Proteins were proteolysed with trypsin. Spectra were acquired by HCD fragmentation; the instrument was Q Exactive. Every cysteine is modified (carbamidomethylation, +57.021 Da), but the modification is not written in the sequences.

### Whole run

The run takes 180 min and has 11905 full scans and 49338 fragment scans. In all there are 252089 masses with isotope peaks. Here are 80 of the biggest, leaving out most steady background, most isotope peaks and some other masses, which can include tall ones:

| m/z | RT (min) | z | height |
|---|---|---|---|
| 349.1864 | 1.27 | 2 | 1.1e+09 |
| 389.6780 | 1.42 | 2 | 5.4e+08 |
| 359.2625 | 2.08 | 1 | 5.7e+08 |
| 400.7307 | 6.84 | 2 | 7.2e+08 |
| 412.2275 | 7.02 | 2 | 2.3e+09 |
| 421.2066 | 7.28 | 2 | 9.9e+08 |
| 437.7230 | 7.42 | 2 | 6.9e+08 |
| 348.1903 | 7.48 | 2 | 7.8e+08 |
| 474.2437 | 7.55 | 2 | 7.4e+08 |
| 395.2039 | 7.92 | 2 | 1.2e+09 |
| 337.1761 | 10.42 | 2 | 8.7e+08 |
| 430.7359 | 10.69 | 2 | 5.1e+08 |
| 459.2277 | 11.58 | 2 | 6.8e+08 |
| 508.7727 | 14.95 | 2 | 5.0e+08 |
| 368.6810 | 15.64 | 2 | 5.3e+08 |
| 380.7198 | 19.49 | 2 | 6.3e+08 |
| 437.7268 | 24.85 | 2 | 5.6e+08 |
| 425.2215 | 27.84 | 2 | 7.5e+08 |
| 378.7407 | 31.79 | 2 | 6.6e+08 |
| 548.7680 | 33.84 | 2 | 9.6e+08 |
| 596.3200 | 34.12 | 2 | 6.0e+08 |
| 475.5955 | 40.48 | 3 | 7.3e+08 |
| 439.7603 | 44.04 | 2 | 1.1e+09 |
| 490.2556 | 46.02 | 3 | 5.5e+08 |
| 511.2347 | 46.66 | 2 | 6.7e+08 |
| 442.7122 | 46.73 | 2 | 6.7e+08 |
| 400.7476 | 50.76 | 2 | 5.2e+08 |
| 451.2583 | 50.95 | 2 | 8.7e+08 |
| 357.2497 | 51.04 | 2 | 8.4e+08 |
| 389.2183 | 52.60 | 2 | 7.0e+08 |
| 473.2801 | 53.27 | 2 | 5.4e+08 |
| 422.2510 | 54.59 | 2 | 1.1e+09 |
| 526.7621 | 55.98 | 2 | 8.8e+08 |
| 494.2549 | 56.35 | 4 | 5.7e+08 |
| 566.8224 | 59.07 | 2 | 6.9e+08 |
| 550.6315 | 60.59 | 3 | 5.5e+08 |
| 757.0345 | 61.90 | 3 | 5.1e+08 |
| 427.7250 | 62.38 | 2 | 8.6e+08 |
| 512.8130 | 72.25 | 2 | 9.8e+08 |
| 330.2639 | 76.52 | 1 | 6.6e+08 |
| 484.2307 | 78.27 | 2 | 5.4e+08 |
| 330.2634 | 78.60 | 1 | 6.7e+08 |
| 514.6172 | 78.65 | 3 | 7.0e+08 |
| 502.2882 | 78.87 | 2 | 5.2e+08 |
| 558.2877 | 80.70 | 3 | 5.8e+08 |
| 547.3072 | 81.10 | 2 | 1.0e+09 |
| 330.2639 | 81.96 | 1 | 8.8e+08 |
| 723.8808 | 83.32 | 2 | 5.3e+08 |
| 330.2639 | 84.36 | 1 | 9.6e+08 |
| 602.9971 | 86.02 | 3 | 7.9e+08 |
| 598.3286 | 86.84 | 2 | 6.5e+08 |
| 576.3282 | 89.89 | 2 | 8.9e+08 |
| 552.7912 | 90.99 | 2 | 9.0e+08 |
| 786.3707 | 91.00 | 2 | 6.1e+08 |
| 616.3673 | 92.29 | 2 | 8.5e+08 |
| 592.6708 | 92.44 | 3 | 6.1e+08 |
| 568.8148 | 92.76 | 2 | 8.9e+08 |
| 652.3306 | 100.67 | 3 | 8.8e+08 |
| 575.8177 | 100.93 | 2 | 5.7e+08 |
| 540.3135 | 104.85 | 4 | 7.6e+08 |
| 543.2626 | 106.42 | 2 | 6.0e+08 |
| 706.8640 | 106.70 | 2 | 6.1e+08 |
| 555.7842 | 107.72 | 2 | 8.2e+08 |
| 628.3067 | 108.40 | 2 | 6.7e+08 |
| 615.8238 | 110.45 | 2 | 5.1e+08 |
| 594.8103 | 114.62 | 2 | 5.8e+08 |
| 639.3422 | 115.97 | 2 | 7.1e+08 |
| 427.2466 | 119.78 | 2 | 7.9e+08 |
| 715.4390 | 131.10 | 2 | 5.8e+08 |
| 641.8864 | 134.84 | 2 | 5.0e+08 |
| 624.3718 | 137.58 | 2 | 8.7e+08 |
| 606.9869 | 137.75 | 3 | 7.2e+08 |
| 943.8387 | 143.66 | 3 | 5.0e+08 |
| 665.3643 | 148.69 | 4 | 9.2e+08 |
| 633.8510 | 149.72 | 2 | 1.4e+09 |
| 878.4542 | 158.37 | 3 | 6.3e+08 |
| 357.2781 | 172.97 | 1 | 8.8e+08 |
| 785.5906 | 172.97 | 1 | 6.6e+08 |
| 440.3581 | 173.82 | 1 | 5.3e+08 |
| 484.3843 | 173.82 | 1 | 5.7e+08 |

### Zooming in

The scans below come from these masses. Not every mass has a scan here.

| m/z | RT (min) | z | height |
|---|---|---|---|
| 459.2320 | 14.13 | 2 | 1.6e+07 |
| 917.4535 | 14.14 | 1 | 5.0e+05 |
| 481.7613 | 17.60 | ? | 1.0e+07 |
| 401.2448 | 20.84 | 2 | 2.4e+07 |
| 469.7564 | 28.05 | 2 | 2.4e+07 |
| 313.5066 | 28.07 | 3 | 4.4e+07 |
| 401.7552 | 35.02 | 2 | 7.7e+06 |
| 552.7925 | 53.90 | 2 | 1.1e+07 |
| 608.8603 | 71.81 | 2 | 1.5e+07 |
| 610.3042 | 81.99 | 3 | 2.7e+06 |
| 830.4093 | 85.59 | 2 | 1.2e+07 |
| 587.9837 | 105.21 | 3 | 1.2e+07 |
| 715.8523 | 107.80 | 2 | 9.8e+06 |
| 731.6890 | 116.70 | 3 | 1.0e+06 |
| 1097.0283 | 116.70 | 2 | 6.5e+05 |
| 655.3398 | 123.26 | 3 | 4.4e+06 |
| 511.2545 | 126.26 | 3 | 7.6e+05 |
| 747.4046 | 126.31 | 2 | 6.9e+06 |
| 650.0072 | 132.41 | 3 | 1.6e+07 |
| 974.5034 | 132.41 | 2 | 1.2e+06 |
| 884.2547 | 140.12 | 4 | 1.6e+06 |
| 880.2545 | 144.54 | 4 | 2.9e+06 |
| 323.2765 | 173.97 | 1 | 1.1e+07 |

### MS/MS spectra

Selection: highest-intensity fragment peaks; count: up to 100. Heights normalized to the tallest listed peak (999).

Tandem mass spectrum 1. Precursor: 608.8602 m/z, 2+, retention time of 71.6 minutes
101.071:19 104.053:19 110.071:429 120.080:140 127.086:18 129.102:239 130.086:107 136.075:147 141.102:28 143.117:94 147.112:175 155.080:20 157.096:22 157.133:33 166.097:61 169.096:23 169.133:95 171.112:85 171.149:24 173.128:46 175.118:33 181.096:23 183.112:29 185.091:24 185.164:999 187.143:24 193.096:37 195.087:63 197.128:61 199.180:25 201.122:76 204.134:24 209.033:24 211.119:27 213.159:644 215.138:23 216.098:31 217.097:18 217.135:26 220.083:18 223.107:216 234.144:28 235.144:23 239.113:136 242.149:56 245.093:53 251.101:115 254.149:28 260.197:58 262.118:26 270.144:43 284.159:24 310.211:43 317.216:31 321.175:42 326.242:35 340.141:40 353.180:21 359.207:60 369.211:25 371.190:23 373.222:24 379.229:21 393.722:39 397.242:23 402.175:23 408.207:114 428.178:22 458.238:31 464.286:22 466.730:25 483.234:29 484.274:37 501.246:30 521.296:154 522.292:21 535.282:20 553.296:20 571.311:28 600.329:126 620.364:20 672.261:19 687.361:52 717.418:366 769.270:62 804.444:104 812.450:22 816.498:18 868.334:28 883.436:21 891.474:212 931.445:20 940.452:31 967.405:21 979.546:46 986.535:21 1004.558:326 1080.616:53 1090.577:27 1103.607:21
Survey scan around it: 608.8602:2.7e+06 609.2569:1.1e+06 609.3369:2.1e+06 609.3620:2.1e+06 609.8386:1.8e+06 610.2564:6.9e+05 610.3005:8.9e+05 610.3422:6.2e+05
Peaks accounted for: 129.102 is y1-H2O, 130.086 is y1-NH3, 147.112 is y1, 157.096 is int. SP-CO, 169.133 is int. PV-CO, 173.128 is int. LS-CO, 183.112 is int. LS-H2O, 185.091 is int. SP, 185.164 is a2, 197.128 is int. PV, 201.122 is int. LS, 213.159 is b2, 234.144 is y2, 284.159 is int. SPV, 310.211 is int. PVL, 321.175 is y3, 326.242 is b3, 359.207 is y7(2+), 371.190 is int. SSPV, 393.722 is y8-H2O(2+), 397.242 is int. SPVL, 408.207 is y4, 484.274 is int. PVLSS, 521.296 is y5, 620.364 is y6, 717.418 is y7, 804.444 is y8, 891.474 is y9, 1004.558 is y10
Putative peptide: IVLSSPVLSSSK (99%)

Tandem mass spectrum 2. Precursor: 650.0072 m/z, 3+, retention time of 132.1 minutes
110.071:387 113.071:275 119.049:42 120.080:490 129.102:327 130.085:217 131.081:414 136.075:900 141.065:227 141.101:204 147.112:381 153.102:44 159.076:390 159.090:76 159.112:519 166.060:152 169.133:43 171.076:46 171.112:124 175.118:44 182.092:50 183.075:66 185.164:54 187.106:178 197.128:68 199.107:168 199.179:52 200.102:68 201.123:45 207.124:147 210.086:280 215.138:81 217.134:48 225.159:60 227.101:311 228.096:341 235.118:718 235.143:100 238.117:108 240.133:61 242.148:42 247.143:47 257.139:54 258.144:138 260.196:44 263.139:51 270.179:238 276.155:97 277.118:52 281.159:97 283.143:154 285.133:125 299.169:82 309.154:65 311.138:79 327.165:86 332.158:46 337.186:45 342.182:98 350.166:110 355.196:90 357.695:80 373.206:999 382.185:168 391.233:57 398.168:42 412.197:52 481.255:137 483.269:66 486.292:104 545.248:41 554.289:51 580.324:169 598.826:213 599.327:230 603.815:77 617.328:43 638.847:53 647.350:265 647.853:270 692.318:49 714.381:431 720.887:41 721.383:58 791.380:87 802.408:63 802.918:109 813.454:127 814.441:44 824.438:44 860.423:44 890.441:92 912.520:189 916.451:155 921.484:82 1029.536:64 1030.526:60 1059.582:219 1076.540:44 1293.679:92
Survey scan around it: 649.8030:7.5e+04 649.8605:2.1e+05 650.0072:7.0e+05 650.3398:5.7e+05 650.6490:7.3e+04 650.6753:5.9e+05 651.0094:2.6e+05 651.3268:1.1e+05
Peaks accounted for: 110.071 is immonium H, 120.080 is immonium F, 129.102 is y1-H2O, 130.085 is y1-NH3, 131.081 is a2, 136.075 is immonium Y, 141.065 is b2-H2O, 147.112 is y1, 159.076 is b2, 169.133 is int. VP-CO, 187.106 is y3(2+), 197.128 is int. VP, 199.107 is int. PE-CO, 207.124 is int. PH-CO, 227.101 is int. PE, 228.096 is b3-H2O, 235.118 is int. PH, 235.143 is int. VY-CO, 247.143 is int. FV, 257.139 is int. HF-CO, 258.144 is y2-H2O, 263.139 is int. VY, 276.155 is y2, 283.143 is int. YF-CO, 285.133 is int. HF, 311.138 is int. YF, 327.165 is b4-H2O, 332.158 is int. SVY-H2O, 342.182 is int. PML, 350.166 is int. SVY, 355.196 is y3-H2O, 357.695 is y6(2+), 373.206 is y3, 382.185 is int. FPH, 481.255 is int. PHFV, 483.269 is int. HFVV, 486.292 is y4, 545.248 is int. YFPH, 580.324 is int. PHFVV, 598.826 is y10(2+), 599.327 is y5-H2O, 617.328 is y5, 638.847 is y11-NH3(2+), 647.350 is y11(2+), 647.853 is y11(2+) iso1, 714.381 is y6, 720.887 is y12(2+), 721.383 is y12(2+) iso1, 802.408 is y13(2+), 813.454 is y7, 912.520 is y8, 1059.582 is y9, 1293.679 is y11
Putative peptide: GTSVYFPHFVVPMLPEK (99%)

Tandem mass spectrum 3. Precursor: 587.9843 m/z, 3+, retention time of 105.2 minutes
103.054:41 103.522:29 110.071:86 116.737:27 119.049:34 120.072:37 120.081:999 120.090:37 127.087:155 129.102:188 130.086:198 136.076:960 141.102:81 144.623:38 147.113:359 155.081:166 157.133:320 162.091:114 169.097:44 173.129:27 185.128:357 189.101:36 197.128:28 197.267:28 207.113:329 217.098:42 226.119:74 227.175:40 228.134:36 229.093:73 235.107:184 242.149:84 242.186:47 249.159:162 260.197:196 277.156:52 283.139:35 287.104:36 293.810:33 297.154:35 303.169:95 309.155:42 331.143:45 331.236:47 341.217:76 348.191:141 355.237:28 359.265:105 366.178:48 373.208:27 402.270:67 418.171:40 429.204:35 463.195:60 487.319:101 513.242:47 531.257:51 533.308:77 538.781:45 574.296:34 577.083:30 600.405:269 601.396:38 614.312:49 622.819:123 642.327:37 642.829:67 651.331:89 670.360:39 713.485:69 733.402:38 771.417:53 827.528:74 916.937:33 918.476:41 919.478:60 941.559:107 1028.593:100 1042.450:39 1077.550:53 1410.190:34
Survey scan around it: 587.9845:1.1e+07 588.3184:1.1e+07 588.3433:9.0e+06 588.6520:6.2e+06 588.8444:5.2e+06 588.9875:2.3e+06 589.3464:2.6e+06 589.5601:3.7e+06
Peaks accounted for: 110.071 is immonium H, 120.081 is immonium F, 127.087 is int. GP-CO, 129.102 is y1-H2O, 130.086 is y1-NH3, 136.076 is immonium Y, 141.102 is int. PA-CO, 147.113 is y1, 155.081 is int. GP, 157.133 is a2, 169.097 is int. PA, 185.128 is b2, 207.113 is int. AY-CO, 226.119 is int. GPA, 235.107 is int. AY, 242.186 is y2-H2O, 249.159 is int. YL-CO, 260.197 is y2, 277.156 is int. YL, 283.139 is int. GPAG, 331.236 is y3, 348.191 is b3, 402.270 is y4, 533.308 is y5, 538.781 is y10(2+), 574.296 is y11(2+), 614.312 is y12-NH3(2+), 622.819 is y12(2+), 642.327 is y13-H2O(2+), 642.829 is y13-NH3(2+), 651.331 is y13(2+), 670.360 is y6, 771.417 is y7, 918.476 is y8
Putative peptide: IAYLGPAGTFTHMAALK (99%)

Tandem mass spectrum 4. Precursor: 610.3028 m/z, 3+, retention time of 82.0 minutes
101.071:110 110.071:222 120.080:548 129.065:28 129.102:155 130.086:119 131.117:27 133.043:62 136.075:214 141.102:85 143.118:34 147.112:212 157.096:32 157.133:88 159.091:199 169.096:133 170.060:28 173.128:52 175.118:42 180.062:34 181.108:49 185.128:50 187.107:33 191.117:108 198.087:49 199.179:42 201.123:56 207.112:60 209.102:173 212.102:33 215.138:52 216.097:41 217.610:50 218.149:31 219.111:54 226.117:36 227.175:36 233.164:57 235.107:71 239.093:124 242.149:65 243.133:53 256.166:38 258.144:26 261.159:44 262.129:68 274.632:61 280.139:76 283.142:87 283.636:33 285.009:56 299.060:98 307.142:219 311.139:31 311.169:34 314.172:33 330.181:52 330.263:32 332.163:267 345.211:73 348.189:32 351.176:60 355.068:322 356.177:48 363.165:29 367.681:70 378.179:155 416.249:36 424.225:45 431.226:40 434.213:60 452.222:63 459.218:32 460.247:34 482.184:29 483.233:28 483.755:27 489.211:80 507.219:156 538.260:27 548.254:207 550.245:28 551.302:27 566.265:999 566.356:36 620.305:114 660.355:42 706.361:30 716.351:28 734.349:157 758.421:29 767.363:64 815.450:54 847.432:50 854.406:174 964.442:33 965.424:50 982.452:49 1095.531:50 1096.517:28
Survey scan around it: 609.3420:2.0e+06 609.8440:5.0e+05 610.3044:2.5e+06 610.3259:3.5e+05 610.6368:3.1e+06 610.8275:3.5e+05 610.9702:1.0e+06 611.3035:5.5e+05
Peaks accounted for: 101.071 is immonium Q, 110.071 is immonium H, 120.080 is immonium F, 129.102 is y1-H2O, 130.086 is y1-NH3, 133.043 is immonium C(cam), 141.102 is int. PA-CO, 147.112 is y1, 157.133 is int. AL-CO, 169.096 is int. PA, 181.108 is a2, 185.128 is int. AL, 198.087 is int. TN-H2O, 207.112 is int. SF-CO, 209.102 is b2, 212.102 is int. NP, 215.138 is int. IE-CO, 216.097 is int. TN, 217.610 is b5-H2O(2+), 233.164 is int. FI-CO, 235.107 is int. SF, 242.149 is int. LQ, 243.133 is int. IE, 261.159 is int. FI, 262.129 is b3-H2O, 274.632 is b6-H2O(2+), 280.139 is b3, 283.636 is b6(2+), 307.142 is y2, 314.172 is int. IEA, 330.181 is int. SFI-H2O, 332.163 is b7(2+), 348.189 is int. SFI, 351.176 is b4, 363.165 is int. QSF, 367.681 is b8(2+), 378.179 is y3, 424.225 is b9(2+), 434.213 is b5-H2O, 452.222 is b5, 489.211 is y4-H2O, 507.219 is y4, 548.254 is b6-H2O, 566.265 is b6, 620.305 is y5, 706.361 is a8, 716.351 is b8-H2O, 734.349 is b8, 767.363 is y6, 847.432 is b9, 854.406 is y7, 964.442 is y8-H2O, 965.424 is y8-NH3, 982.452 is y8, 1095.531 is y9
Putative peptide: HAAATNPALQSFIEACK (99%)

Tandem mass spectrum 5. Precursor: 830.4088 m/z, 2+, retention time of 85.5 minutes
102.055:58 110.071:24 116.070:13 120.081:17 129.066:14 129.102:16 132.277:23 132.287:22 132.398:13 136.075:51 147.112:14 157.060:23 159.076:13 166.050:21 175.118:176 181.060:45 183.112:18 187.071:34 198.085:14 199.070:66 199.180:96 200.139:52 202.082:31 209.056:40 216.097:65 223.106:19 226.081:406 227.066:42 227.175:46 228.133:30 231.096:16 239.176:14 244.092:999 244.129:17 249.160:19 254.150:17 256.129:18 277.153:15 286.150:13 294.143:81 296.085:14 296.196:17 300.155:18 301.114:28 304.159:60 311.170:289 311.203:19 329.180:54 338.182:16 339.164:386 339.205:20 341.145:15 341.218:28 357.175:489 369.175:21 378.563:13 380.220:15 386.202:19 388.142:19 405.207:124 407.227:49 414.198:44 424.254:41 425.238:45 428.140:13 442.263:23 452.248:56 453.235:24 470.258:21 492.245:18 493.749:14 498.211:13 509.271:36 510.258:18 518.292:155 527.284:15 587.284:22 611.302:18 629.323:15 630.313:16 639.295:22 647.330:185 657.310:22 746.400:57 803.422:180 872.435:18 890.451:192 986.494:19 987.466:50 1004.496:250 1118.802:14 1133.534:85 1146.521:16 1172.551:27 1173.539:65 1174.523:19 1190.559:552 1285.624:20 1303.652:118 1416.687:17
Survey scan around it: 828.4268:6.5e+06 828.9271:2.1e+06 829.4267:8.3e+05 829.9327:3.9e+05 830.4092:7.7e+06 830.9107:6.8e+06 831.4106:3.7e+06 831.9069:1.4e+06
Peaks accounted for: 102.055 is a1, 159.076 is int. GE-CO, 175.118 is y1, 187.071 is int. GE, 199.180 is int. LL-CO, 200.139 is int. NL-CO, 202.082 is int. NS, 216.097 is a2, 226.081 is b2-H2O, 227.066 is b2-NH3, 227.175 is int. LL, 228.133 is int. NL, 231.096 is int. TE, 244.092 is b2, 244.129 is int. SGV, 286.150 is y2-H2O, 300.155 is int. LGE, 301.114 is int. GEN, 304.159 is y2, 329.180 is a3, 339.164 is b3-H2O, 341.218 is int. NLL, 357.175 is b3, 388.142 is int. GENS, 405.207 is y3, 414.198 is int. LGEN, 442.263 is a4, 452.248 is b4-H2O, 453.235 is b4-NH3, 470.258 is b4, 493.749 is y9-H2O(2+), 509.271 is b5-H2O, 510.258 is b5-NH3, 518.292 is y4, 527.284 is b5, 629.323 is y5-H2O, 639.295 is b6-NH3, 647.330 is y5, 746.400 is y6, 803.422 is y7, 872.435 is y8-H2O, 890.451 is y8, 986.494 is y9-H2O, 987.466 is y9-NH3, 1004.496 is y9, 1133.534 is y10, 1172.551 is y11-H2O, 1173.539 is y11-NH3, 1190.559 is y11, 1285.624 is y12-H2O, 1303.652 is y12
Putative peptide: ENLLGENSGVELTER (99%)

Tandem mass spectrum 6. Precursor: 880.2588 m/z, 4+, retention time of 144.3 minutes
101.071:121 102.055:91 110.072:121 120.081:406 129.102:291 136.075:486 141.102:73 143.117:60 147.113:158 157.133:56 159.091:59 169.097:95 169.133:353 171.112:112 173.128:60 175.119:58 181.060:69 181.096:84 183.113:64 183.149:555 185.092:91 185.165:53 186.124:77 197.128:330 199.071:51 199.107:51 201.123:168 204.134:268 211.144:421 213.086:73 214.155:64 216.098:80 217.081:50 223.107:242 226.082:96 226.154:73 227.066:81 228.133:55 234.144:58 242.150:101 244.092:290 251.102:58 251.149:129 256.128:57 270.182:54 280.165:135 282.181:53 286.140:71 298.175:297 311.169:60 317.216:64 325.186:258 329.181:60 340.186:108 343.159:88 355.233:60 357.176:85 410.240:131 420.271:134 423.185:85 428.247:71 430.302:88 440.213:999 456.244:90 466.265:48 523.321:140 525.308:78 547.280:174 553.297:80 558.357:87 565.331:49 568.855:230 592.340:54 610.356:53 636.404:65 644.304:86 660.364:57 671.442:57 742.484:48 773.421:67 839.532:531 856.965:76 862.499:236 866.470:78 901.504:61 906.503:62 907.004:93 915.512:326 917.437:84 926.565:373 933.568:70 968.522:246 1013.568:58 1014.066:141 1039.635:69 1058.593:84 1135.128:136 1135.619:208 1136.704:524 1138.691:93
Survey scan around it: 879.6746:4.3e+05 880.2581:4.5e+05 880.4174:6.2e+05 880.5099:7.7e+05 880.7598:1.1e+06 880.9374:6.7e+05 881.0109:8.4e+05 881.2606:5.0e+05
Peaks accounted for: 101.071 is immonium Q, 102.055 is immonium E, 129.102 is y1-H2O, 143.117 is a2, 147.113 is y1, 171.112 is b2, 186.124 is y2-H2O, 204.134 is y2, 228.133 is int. GLG, 244.092 is int. ADG, 256.128 is int. SPA, 280.165 is int. PTV-H2O, 282.181 is int. PAL, 286.140 is b3, 298.175 is int. PTV, 317.216 is y3, 325.186 is int. PVQ, 340.186 is int. PIE, 343.159 is b4, 355.233 is int. LQL, 357.176 is int. QDL, 410.240 is int. PALQ, 420.271 is y8(2+), 428.247 is a5, 430.302 is y4, 440.213 is int. PVQD, 456.244 is b5, 466.265 is int. PLSPA, 523.321 is int. PALQL, 553.297 is int. PVQDL, 558.357 is y5, 565.331 is int. PKPIE, 568.855 is y11(2+), 636.404 is int. PALQLI, 644.304 is b7, 671.442 is y6, 742.484 is y7, 839.532 is y8, 856.965 is b17-H2O(2+), 906.503 is b18-H2O(2+), 907.004 is b18-NH3(2+), 915.512 is b18(2+), 926.565 is y9, 968.522 is b10, 1013.568 is b20(2+), 1039.635 is y10, 1135.128 is b22(2+), 1136.704 is y11
Putative peptide: VADGLGMKPVPKPIEPTVPVQDLPLSPALQLIGK (99%)

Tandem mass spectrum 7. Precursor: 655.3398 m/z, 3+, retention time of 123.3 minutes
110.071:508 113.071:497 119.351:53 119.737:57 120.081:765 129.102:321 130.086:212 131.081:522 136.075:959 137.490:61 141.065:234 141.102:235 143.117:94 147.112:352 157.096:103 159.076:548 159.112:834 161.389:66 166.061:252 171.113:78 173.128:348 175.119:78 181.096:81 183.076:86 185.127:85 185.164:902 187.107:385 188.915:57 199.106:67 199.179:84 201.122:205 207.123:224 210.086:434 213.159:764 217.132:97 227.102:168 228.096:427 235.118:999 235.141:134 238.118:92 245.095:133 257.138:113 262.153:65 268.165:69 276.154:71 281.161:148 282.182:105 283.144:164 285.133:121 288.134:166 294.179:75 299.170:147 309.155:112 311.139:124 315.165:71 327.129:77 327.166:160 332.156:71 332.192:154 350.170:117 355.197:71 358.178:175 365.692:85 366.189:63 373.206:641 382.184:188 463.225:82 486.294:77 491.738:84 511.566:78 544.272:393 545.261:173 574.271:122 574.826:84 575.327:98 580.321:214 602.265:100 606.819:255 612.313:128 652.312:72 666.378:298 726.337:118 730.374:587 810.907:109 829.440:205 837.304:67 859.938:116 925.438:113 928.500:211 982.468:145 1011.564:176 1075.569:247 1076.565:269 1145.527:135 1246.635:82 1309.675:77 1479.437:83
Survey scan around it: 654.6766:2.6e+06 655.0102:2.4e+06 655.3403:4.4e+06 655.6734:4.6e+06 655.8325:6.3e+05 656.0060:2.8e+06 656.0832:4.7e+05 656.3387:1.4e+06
Compared with scan 2, the neutral mass is about 16.00 Da heavier. Shared peaks include that scan's b2, y1, y2, y3, y3(2+) and y4. Moved by the same mass, divided by the ion's charge: that scan's y6 to 730.374, y6(2+) to 365.692, y7 to 829.440, y8 to 928.500, y9 to 1075.569.
Peaks accounted for: 110.071 is immonium H, 120.081 is immonium F, 129.102 is y1-H2O, 130.086 is y1-NH3, 131.081 is a2, 136.075 is immonium Y, 141.065 is b2-H2O, 147.112 is y1, 159.076 is b2, 187.107 is y3(2+), 228.096 is b3-H2O, 276.154 is y2, 327.166 is b4-H2O, 332.156 is int. SVY-H2O, 350.170 is int. SVY, 355.197 is y3-H2O, 358.178 is int. PM(+15.99)L, 365.692 is y6(2+), 373.206 is y3, 382.184 is int. FPH, 486.294 is y4, 574.826 is y10-CH4SO(2+), 575.327 is y10-CH4SO(2+) iso1, 580.321 is int. PHFVV, 606.819 is y10(2+), 666.378 is y6-CH4SO, 730.374 is y6, 829.440 is y7, 859.938 is y14(2+), 928.500 is y8, 1075.569 is y9, 1076.565 is y9 iso1, 1309.675 is y11
Putative peptide: GTSVYFPHFVVPM(+15.99)LPEK (99%)

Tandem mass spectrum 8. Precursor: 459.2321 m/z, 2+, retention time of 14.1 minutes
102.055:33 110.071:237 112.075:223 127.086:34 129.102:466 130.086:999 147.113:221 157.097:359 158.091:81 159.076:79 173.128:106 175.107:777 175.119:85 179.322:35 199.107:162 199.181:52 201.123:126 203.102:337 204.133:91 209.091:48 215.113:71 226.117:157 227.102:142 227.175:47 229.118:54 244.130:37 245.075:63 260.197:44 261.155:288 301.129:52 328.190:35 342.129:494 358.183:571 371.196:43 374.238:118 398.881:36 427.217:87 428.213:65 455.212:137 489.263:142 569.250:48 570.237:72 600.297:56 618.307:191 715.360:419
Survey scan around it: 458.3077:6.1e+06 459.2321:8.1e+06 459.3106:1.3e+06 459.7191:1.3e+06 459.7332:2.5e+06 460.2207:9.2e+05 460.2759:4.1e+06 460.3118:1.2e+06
Peaks accounted for: 102.055 is immonium E, 129.102 is y1-H2O, 130.086 is y1-NH3, 147.113 is y1, 175.107 is a2, 199.107 is int. TP, 201.123 is int. DI-CO, 203.102 is b2, 209.091 is int. PE-H2O, 227.102 is int. PE, 229.118 is int. DI, 244.130 is y2-NH3, 245.075 is int. ED, 261.155 is y2, 342.129 is int. PED, 358.183 is y6(2+), 374.238 is y3, 455.212 is int. PEDI, 489.263 is y4, 569.250 is int. PEDIN, 600.297 is y5-H2O, 618.307 is y5, 715.360 is y6
Putative peptide: TTPEDINK (99%)

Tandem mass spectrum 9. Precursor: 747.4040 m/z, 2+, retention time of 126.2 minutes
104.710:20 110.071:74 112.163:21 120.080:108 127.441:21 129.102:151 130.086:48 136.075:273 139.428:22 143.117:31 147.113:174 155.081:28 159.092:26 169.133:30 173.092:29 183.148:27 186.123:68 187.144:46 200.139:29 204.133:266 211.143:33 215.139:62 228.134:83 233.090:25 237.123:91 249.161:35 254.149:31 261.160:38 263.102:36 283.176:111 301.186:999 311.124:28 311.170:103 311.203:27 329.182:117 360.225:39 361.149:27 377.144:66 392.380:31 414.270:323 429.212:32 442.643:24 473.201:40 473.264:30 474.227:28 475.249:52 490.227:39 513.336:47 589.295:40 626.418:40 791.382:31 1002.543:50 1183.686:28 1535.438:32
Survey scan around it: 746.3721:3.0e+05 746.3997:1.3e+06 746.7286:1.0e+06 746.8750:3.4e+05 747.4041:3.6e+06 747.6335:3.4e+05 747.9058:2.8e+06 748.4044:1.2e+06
Peaks accounted for: 120.080 is immonium F, 129.102 is y1-H2O, 130.086 is y1-NH3, 136.075 is immonium Y, 147.113 is y1, 155.081 is int. PG, 183.148 is int. LP-CO, 186.123 is y2-H2O, 187.144 is int. LT-CO, 200.139 is a3, 204.133 is y2, 211.143 is int. LP, 215.139 is int. LT, 228.134 is b3, 261.160 is int. FL, 263.102 is int. DF, 283.176 is y3-H2O, 301.186 is y3, 311.170 is b4-H2O, 329.182 is b4, 360.225 is int. FLV, 377.144 is int. NDF, 414.270 is y4, 474.227 is b5-H2O, 490.227 is int. NDFL, 513.336 is y5, 626.418 is y6, 1002.543 is y9
Putative peptide: GGLTYNDFLVLPGK (99%)

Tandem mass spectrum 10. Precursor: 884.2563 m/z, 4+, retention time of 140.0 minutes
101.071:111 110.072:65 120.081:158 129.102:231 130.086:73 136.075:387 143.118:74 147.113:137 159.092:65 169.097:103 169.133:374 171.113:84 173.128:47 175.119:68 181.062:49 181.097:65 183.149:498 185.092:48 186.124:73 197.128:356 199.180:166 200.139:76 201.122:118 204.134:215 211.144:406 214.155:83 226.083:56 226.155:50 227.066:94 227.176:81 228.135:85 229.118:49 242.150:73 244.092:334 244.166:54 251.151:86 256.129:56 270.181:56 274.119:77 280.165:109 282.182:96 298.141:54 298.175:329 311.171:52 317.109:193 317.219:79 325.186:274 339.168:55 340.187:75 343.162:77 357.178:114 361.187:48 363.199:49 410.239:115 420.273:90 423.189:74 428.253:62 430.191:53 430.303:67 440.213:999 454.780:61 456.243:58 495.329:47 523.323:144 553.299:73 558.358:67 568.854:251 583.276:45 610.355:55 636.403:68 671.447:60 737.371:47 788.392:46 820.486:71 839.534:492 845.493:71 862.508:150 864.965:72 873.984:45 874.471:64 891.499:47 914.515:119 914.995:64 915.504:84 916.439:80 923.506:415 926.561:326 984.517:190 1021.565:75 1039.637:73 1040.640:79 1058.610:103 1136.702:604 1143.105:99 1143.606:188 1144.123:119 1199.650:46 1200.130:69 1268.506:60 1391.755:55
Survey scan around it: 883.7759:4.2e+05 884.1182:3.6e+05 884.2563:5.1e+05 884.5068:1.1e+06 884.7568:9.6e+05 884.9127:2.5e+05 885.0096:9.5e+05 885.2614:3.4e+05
Compared with scan 6, the neutral mass is about 15.99 Da heavier. The peaks in common include scan 6's y5, y6, y8, y8(2+), y9, y10, y11 and y11(2+). Shifted by that mass, divided by the ion's charge: scan 6's b10 to 984.517, b18(2+) to 923.506, b20(2+) to 1021.565, b22(2+) to 1143.105.
Peaks accounted for: 101.071 is immonium Q, 129.102 is y1-H2O, 130.086 is y1-NH3, 143.118 is a2, 147.113 is y1, 171.113 is b2, 186.124 is y2-H2O, 204.134 is y2, 228.135 is int. GLG, 244.092 is int. ADG, 256.129 is int. SPA, 280.165 is int. PTV-H2O, 282.182 is int. PAL, 298.175 is int. PTV, 317.219 is y3, 325.186 is int. PVQ, 340.187 is int. PIE, 343.162 is b4, 357.178 is int. QDL, 410.239 is int. PALQ, 420.273 is y8(2+), 428.253 is a5, 430.303 is y4, 440.213 is int. PVQD, 454.780 is y9-H2O(2+), 456.243 is b5, 523.323 is int. PALQL, 553.299 is int. PVQDL, 558.358 is y5, 568.854 is y11(2+), 636.403 is int. PALQLI, 671.447 is y6, 788.392 is b8, 839.534 is y8, 864.965 is b17-H2O(2+), 873.984 is b17(2+), 914.515 is b18-H2O(2+), 914.995 is b18-NH3(2+), 915.504 is b18-NH3(2+) iso1, 923.506 is b18(2+), 926.561 is y9, 984.517 is b10, 1021.565 is b20(2+), 1039.637 is y10, 1040.640 is y10 iso1, 1136.702 is y11, 1143.105 is b22(2+), 1143.606 is b22(2+) iso1, 1199.650 is b23(2+)
Putative peptide: VADGLGM(+15.99)KPVPKPIEPTVPVQDLPLSPALQLIGK (99%)

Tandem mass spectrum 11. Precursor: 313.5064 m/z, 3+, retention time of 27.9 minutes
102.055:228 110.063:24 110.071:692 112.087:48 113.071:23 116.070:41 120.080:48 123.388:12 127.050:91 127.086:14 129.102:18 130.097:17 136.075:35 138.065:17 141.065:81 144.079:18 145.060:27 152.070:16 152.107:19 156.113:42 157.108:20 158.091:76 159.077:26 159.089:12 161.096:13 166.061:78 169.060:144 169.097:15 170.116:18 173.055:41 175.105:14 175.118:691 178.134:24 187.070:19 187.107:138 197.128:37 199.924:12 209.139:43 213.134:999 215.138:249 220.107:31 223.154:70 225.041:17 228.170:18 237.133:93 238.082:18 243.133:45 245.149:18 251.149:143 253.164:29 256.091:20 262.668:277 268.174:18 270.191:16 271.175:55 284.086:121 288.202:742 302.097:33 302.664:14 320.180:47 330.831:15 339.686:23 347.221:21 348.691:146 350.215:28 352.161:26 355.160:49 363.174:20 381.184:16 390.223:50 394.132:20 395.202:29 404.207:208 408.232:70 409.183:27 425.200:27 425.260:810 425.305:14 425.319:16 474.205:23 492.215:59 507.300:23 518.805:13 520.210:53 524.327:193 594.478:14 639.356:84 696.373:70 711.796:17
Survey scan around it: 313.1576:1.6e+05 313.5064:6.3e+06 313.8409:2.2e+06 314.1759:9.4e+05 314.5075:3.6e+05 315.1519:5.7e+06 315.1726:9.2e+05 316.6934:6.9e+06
Peaks accounted for: 102.055 is immonium E, 110.071 is immonium H, 112.087 is immonium R-NH3, 145.060 is int. GD-CO, 157.108 is y1-H2O, 158.091 is y1-NH3, 159.077 is int. EG-CO, 169.060 is int. EG-H2O, 173.055 is int. GD, 175.118 is y1, 187.070 is int. EG, 209.139 is int. VH-CO, 213.134 is y3(2+), 215.138 is a2, 223.154 is int. HL-CO, 237.133 is int. VH, 243.133 is b2, 251.149 is int. HL, 262.668 is y4(2+), 270.191 is y2-H2O, 271.175 is y2-NH3, 284.086 is int. EGD-H2O, 288.202 is y2, 302.097 is int. EGD, 320.180 is y5(2+), 339.686 is y6-H2O(2+), 348.691 is y6(2+), 350.215 is int. VHL, 352.161 is int. DVH, 404.207 is y7-H2O(2+), 408.232 is y3-NH3, 409.183 is int. GDVH, 425.260 is y3, 507.300 is y4-NH3, 524.327 is y4, 639.356 is y5, 696.373 is y6
Putative peptide: LEGDVHLR (99%)

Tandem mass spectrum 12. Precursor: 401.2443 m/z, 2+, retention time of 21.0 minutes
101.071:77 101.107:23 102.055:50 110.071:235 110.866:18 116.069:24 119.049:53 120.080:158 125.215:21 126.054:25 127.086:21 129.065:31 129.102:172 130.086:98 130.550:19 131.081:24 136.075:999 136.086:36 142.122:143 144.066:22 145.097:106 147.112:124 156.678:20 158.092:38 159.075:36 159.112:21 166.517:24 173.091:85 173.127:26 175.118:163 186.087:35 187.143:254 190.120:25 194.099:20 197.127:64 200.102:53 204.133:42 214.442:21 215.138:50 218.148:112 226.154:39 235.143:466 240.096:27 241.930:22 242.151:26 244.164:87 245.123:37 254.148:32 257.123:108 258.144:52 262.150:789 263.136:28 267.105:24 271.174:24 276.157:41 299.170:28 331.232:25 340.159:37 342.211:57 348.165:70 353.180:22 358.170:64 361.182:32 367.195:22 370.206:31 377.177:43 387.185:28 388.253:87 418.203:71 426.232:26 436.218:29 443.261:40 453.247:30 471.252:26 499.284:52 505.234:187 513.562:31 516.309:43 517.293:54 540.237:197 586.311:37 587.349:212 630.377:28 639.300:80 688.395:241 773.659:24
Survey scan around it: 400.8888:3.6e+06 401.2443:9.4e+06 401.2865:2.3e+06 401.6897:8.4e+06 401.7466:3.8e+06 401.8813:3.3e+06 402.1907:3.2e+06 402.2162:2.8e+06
Peaks accounted for: 101.071 is immonium Q, 101.107 is immonium K, 129.102 is y1-H2O, 130.086 is y1-NH3, 147.112 is y1, 187.143 is a2, 197.127 is b2-H2O, 215.138 is b2, 218.148 is y2, 331.232 is y3, 388.253 is y4, 443.261 is a5, 453.247 is b5-H2O, 471.252 is b5, 499.284 is y5-NH3, 516.309 is y5, 587.349 is y6, 688.395 is y7
Putative peptide: ITAQGIAK (99%)

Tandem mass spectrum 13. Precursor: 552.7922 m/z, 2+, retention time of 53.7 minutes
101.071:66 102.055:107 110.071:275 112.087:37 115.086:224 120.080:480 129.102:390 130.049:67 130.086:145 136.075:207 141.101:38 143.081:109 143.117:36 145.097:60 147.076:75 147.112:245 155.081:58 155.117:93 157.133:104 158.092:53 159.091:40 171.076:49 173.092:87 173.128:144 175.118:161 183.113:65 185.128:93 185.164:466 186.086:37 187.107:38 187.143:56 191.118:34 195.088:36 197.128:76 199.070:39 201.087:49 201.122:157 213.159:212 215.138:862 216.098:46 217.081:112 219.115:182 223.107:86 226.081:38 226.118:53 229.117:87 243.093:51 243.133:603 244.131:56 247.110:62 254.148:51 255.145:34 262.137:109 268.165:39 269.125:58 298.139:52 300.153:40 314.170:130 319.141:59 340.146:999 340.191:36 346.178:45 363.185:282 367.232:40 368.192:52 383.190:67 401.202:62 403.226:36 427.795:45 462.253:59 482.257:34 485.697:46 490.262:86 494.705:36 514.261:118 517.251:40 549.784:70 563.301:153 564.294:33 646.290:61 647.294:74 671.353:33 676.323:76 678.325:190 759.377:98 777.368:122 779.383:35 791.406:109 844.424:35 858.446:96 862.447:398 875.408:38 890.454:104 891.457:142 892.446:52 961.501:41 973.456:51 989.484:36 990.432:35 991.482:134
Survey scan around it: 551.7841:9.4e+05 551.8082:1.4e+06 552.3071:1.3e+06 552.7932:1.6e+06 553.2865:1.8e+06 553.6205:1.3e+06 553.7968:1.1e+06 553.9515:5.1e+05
Peaks accounted for: 102.055 is immonium E, 129.102 is y1-H2O, 130.086 is y1-NH3, 147.112 is y1, 215.138 is a2, 243.133 is b2, 244.131 is y2-H2O, 262.137 is y2, 300.153 is int. ALD, 314.170 is b3, 363.185 is y3, 401.202 is int. ALDT, 462.253 is y4, 563.301 is y5, 678.325 is y6, 791.406 is y7, 862.447 is y8, 991.482 is y9
Putative peptide: IEALDTVTDK (99%)

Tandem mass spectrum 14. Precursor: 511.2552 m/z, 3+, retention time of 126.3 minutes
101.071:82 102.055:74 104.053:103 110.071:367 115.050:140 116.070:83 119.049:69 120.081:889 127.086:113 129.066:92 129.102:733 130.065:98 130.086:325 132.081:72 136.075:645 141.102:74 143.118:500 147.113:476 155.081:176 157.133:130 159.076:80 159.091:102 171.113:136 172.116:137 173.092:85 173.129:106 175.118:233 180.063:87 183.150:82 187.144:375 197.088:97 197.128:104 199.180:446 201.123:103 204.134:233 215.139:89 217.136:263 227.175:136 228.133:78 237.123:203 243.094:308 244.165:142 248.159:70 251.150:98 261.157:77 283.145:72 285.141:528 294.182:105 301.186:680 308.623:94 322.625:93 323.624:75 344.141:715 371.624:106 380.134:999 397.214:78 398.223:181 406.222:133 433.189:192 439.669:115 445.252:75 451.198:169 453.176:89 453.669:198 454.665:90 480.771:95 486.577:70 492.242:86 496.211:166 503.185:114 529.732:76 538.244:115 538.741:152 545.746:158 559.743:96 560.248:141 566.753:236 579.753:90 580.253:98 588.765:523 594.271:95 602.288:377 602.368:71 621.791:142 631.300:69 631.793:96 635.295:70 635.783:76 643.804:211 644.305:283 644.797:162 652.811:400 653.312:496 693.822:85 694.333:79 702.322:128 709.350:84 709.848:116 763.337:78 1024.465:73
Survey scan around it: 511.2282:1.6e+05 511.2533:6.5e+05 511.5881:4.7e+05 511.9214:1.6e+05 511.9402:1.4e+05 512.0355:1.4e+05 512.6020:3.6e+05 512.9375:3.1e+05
Against scan 9, this peptide measures about 37.95 Da heavier. The peaks in common include scan 9's b3, y1, y2 and y3.
Peaks accounted for: 115.050 is b2, 120.081 is immonium F, 129.102 is y1-H2O, 130.086 is y1-NH3, 136.075 is immonium Y, 147.113 is y1, 204.134 is y2, 228.133 is b3, 301.186 is y3, 492.242 is b5, 602.288 is y10(2+), 643.804 is y11-H2O(2+), 644.305 is y11-NH3(2+), 652.811 is y11(2+), 653.312 is y11(2+) iso1, 709.350 is y12(2+), 709.848 is y12(2+) iso1
Putative peptide: GGLTYNDFLVLPGK with a potassium ion in place of a proton (+37.956 Da); the site is not settled (90%)

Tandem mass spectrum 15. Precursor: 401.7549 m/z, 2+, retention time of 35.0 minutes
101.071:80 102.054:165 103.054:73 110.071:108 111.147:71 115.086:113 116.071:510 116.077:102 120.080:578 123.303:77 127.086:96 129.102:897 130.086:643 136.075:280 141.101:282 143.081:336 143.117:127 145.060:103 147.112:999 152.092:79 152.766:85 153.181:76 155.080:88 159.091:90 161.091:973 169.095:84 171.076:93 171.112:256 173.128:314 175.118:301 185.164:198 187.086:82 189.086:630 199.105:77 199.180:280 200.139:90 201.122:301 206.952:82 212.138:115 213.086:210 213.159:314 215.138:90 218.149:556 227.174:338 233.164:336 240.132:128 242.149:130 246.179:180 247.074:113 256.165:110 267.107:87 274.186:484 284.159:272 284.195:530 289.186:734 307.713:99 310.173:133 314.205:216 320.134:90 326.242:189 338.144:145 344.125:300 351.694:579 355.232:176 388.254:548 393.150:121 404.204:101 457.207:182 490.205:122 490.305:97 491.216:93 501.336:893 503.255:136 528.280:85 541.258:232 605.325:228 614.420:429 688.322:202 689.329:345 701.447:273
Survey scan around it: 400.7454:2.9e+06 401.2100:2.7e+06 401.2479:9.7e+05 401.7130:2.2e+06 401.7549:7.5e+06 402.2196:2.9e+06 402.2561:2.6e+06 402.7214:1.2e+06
Peaks accounted for: 129.102 is y1-H2O, 130.086 is y1-NH3, 147.112 is y1, 161.091 is a2, 171.076 is b2-H2O, 189.086 is b2, 200.139 is y2-H2O, 201.122 is y2-NH3, 218.149 is y2, 242.149 is int. VAA, 284.159 is b3-H2O, 284.195 is int. LVA, 289.186 is y3, 307.713 is y6(2+), 314.205 is int. SIL, 326.242 is int. ILV, 355.232 is int. LVAA, 388.254 is y4, 501.336 is y5, 614.420 is y6, 701.447 is y7
Putative peptide: TSILVAAK (99%)

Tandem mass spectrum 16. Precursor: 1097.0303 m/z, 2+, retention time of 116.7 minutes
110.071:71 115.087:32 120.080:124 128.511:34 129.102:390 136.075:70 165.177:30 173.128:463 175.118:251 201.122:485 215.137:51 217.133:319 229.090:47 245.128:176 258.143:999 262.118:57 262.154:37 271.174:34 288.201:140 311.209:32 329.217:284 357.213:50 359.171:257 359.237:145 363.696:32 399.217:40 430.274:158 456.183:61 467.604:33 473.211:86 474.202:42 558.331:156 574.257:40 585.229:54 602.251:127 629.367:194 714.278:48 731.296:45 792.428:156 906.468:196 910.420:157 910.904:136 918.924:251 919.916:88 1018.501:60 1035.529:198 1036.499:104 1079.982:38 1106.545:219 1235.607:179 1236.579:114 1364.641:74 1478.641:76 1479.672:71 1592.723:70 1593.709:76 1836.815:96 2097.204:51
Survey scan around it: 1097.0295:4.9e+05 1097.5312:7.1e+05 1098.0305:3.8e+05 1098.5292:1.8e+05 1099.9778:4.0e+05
Peaks accounted for: 120.080 is immonium F, 136.075 is immonium Y, 173.128 is a2, 175.118 is y1, 201.122 is b2, 217.133 is int. PF-CO, 229.090 is int. NN, 245.128 is int. PF, 258.143 is b3, 262.118 is int. FN, 271.174 is y2-NH3, 288.201 is y2, 329.217 is a4, 357.213 is b4, 359.171 is int. PFN, 359.237 is y3, 430.274 is y4, 473.211 is int. PFNN, 558.331 is y5, 602.251 is int. PFNNE, 629.367 is y6, 731.296 is int. PFNNEE, 792.428 is y7, 906.468 is y8, 910.420 is y16-NH3(2+), 918.924 is y16(2+), 1018.501 is y9-NH3, 1035.529 is y9, 1106.545 is y10, 1235.607 is y11, 1364.641 is y12, 1592.723 is y14, 1836.815 is y16
Putative peptide: SLGVPFNNEEAENYAQAAIR (99%)

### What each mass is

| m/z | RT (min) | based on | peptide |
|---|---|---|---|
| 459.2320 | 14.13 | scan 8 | TTPEDINK |
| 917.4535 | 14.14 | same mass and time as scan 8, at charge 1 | TTPEDINK |
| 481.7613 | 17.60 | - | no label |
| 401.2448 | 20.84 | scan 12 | ITAQGIAK |
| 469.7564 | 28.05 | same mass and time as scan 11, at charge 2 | LEGDVHLR |
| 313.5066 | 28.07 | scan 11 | LEGDVHLR |
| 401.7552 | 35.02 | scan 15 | TSILVAAK |
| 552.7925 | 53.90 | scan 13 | IEALDTVTDK |
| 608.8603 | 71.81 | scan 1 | IVLSSPVLSSSK |
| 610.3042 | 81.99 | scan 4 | HAAATNPALQSFIEACK |
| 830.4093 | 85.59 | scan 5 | ENLLGENSGVELTER |
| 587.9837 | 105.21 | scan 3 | IAYLGPAGTFTHMAALK |
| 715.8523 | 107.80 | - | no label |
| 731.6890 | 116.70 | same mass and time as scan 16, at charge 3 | SLGVPFNNEEAENYAQAAIR |
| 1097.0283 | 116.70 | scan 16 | SLGVPFNNEEAENYAQAAIR |
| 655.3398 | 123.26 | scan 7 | GTSVYFPHFVVPM(+15.99)LPEK |
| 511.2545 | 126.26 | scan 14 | GGLTYNDFLVLPGK and a potassium ion in place of a proton (+37.956 Da), position not fixed by the fragments |
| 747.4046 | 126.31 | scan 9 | GGLTYNDFLVLPGK |
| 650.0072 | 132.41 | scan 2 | GTSVYFPHFVVPMLPEK |
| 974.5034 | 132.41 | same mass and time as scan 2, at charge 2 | GTSVYFPHFVVPMLPEK |
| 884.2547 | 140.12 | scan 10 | VADGLGM(+15.99)KPVPKPIEPTVPVQDLPLSPALQLIGK |
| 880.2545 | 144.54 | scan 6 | VADGLGMKPVPKPIEPTVPVQDLPLSPALQLIGK |
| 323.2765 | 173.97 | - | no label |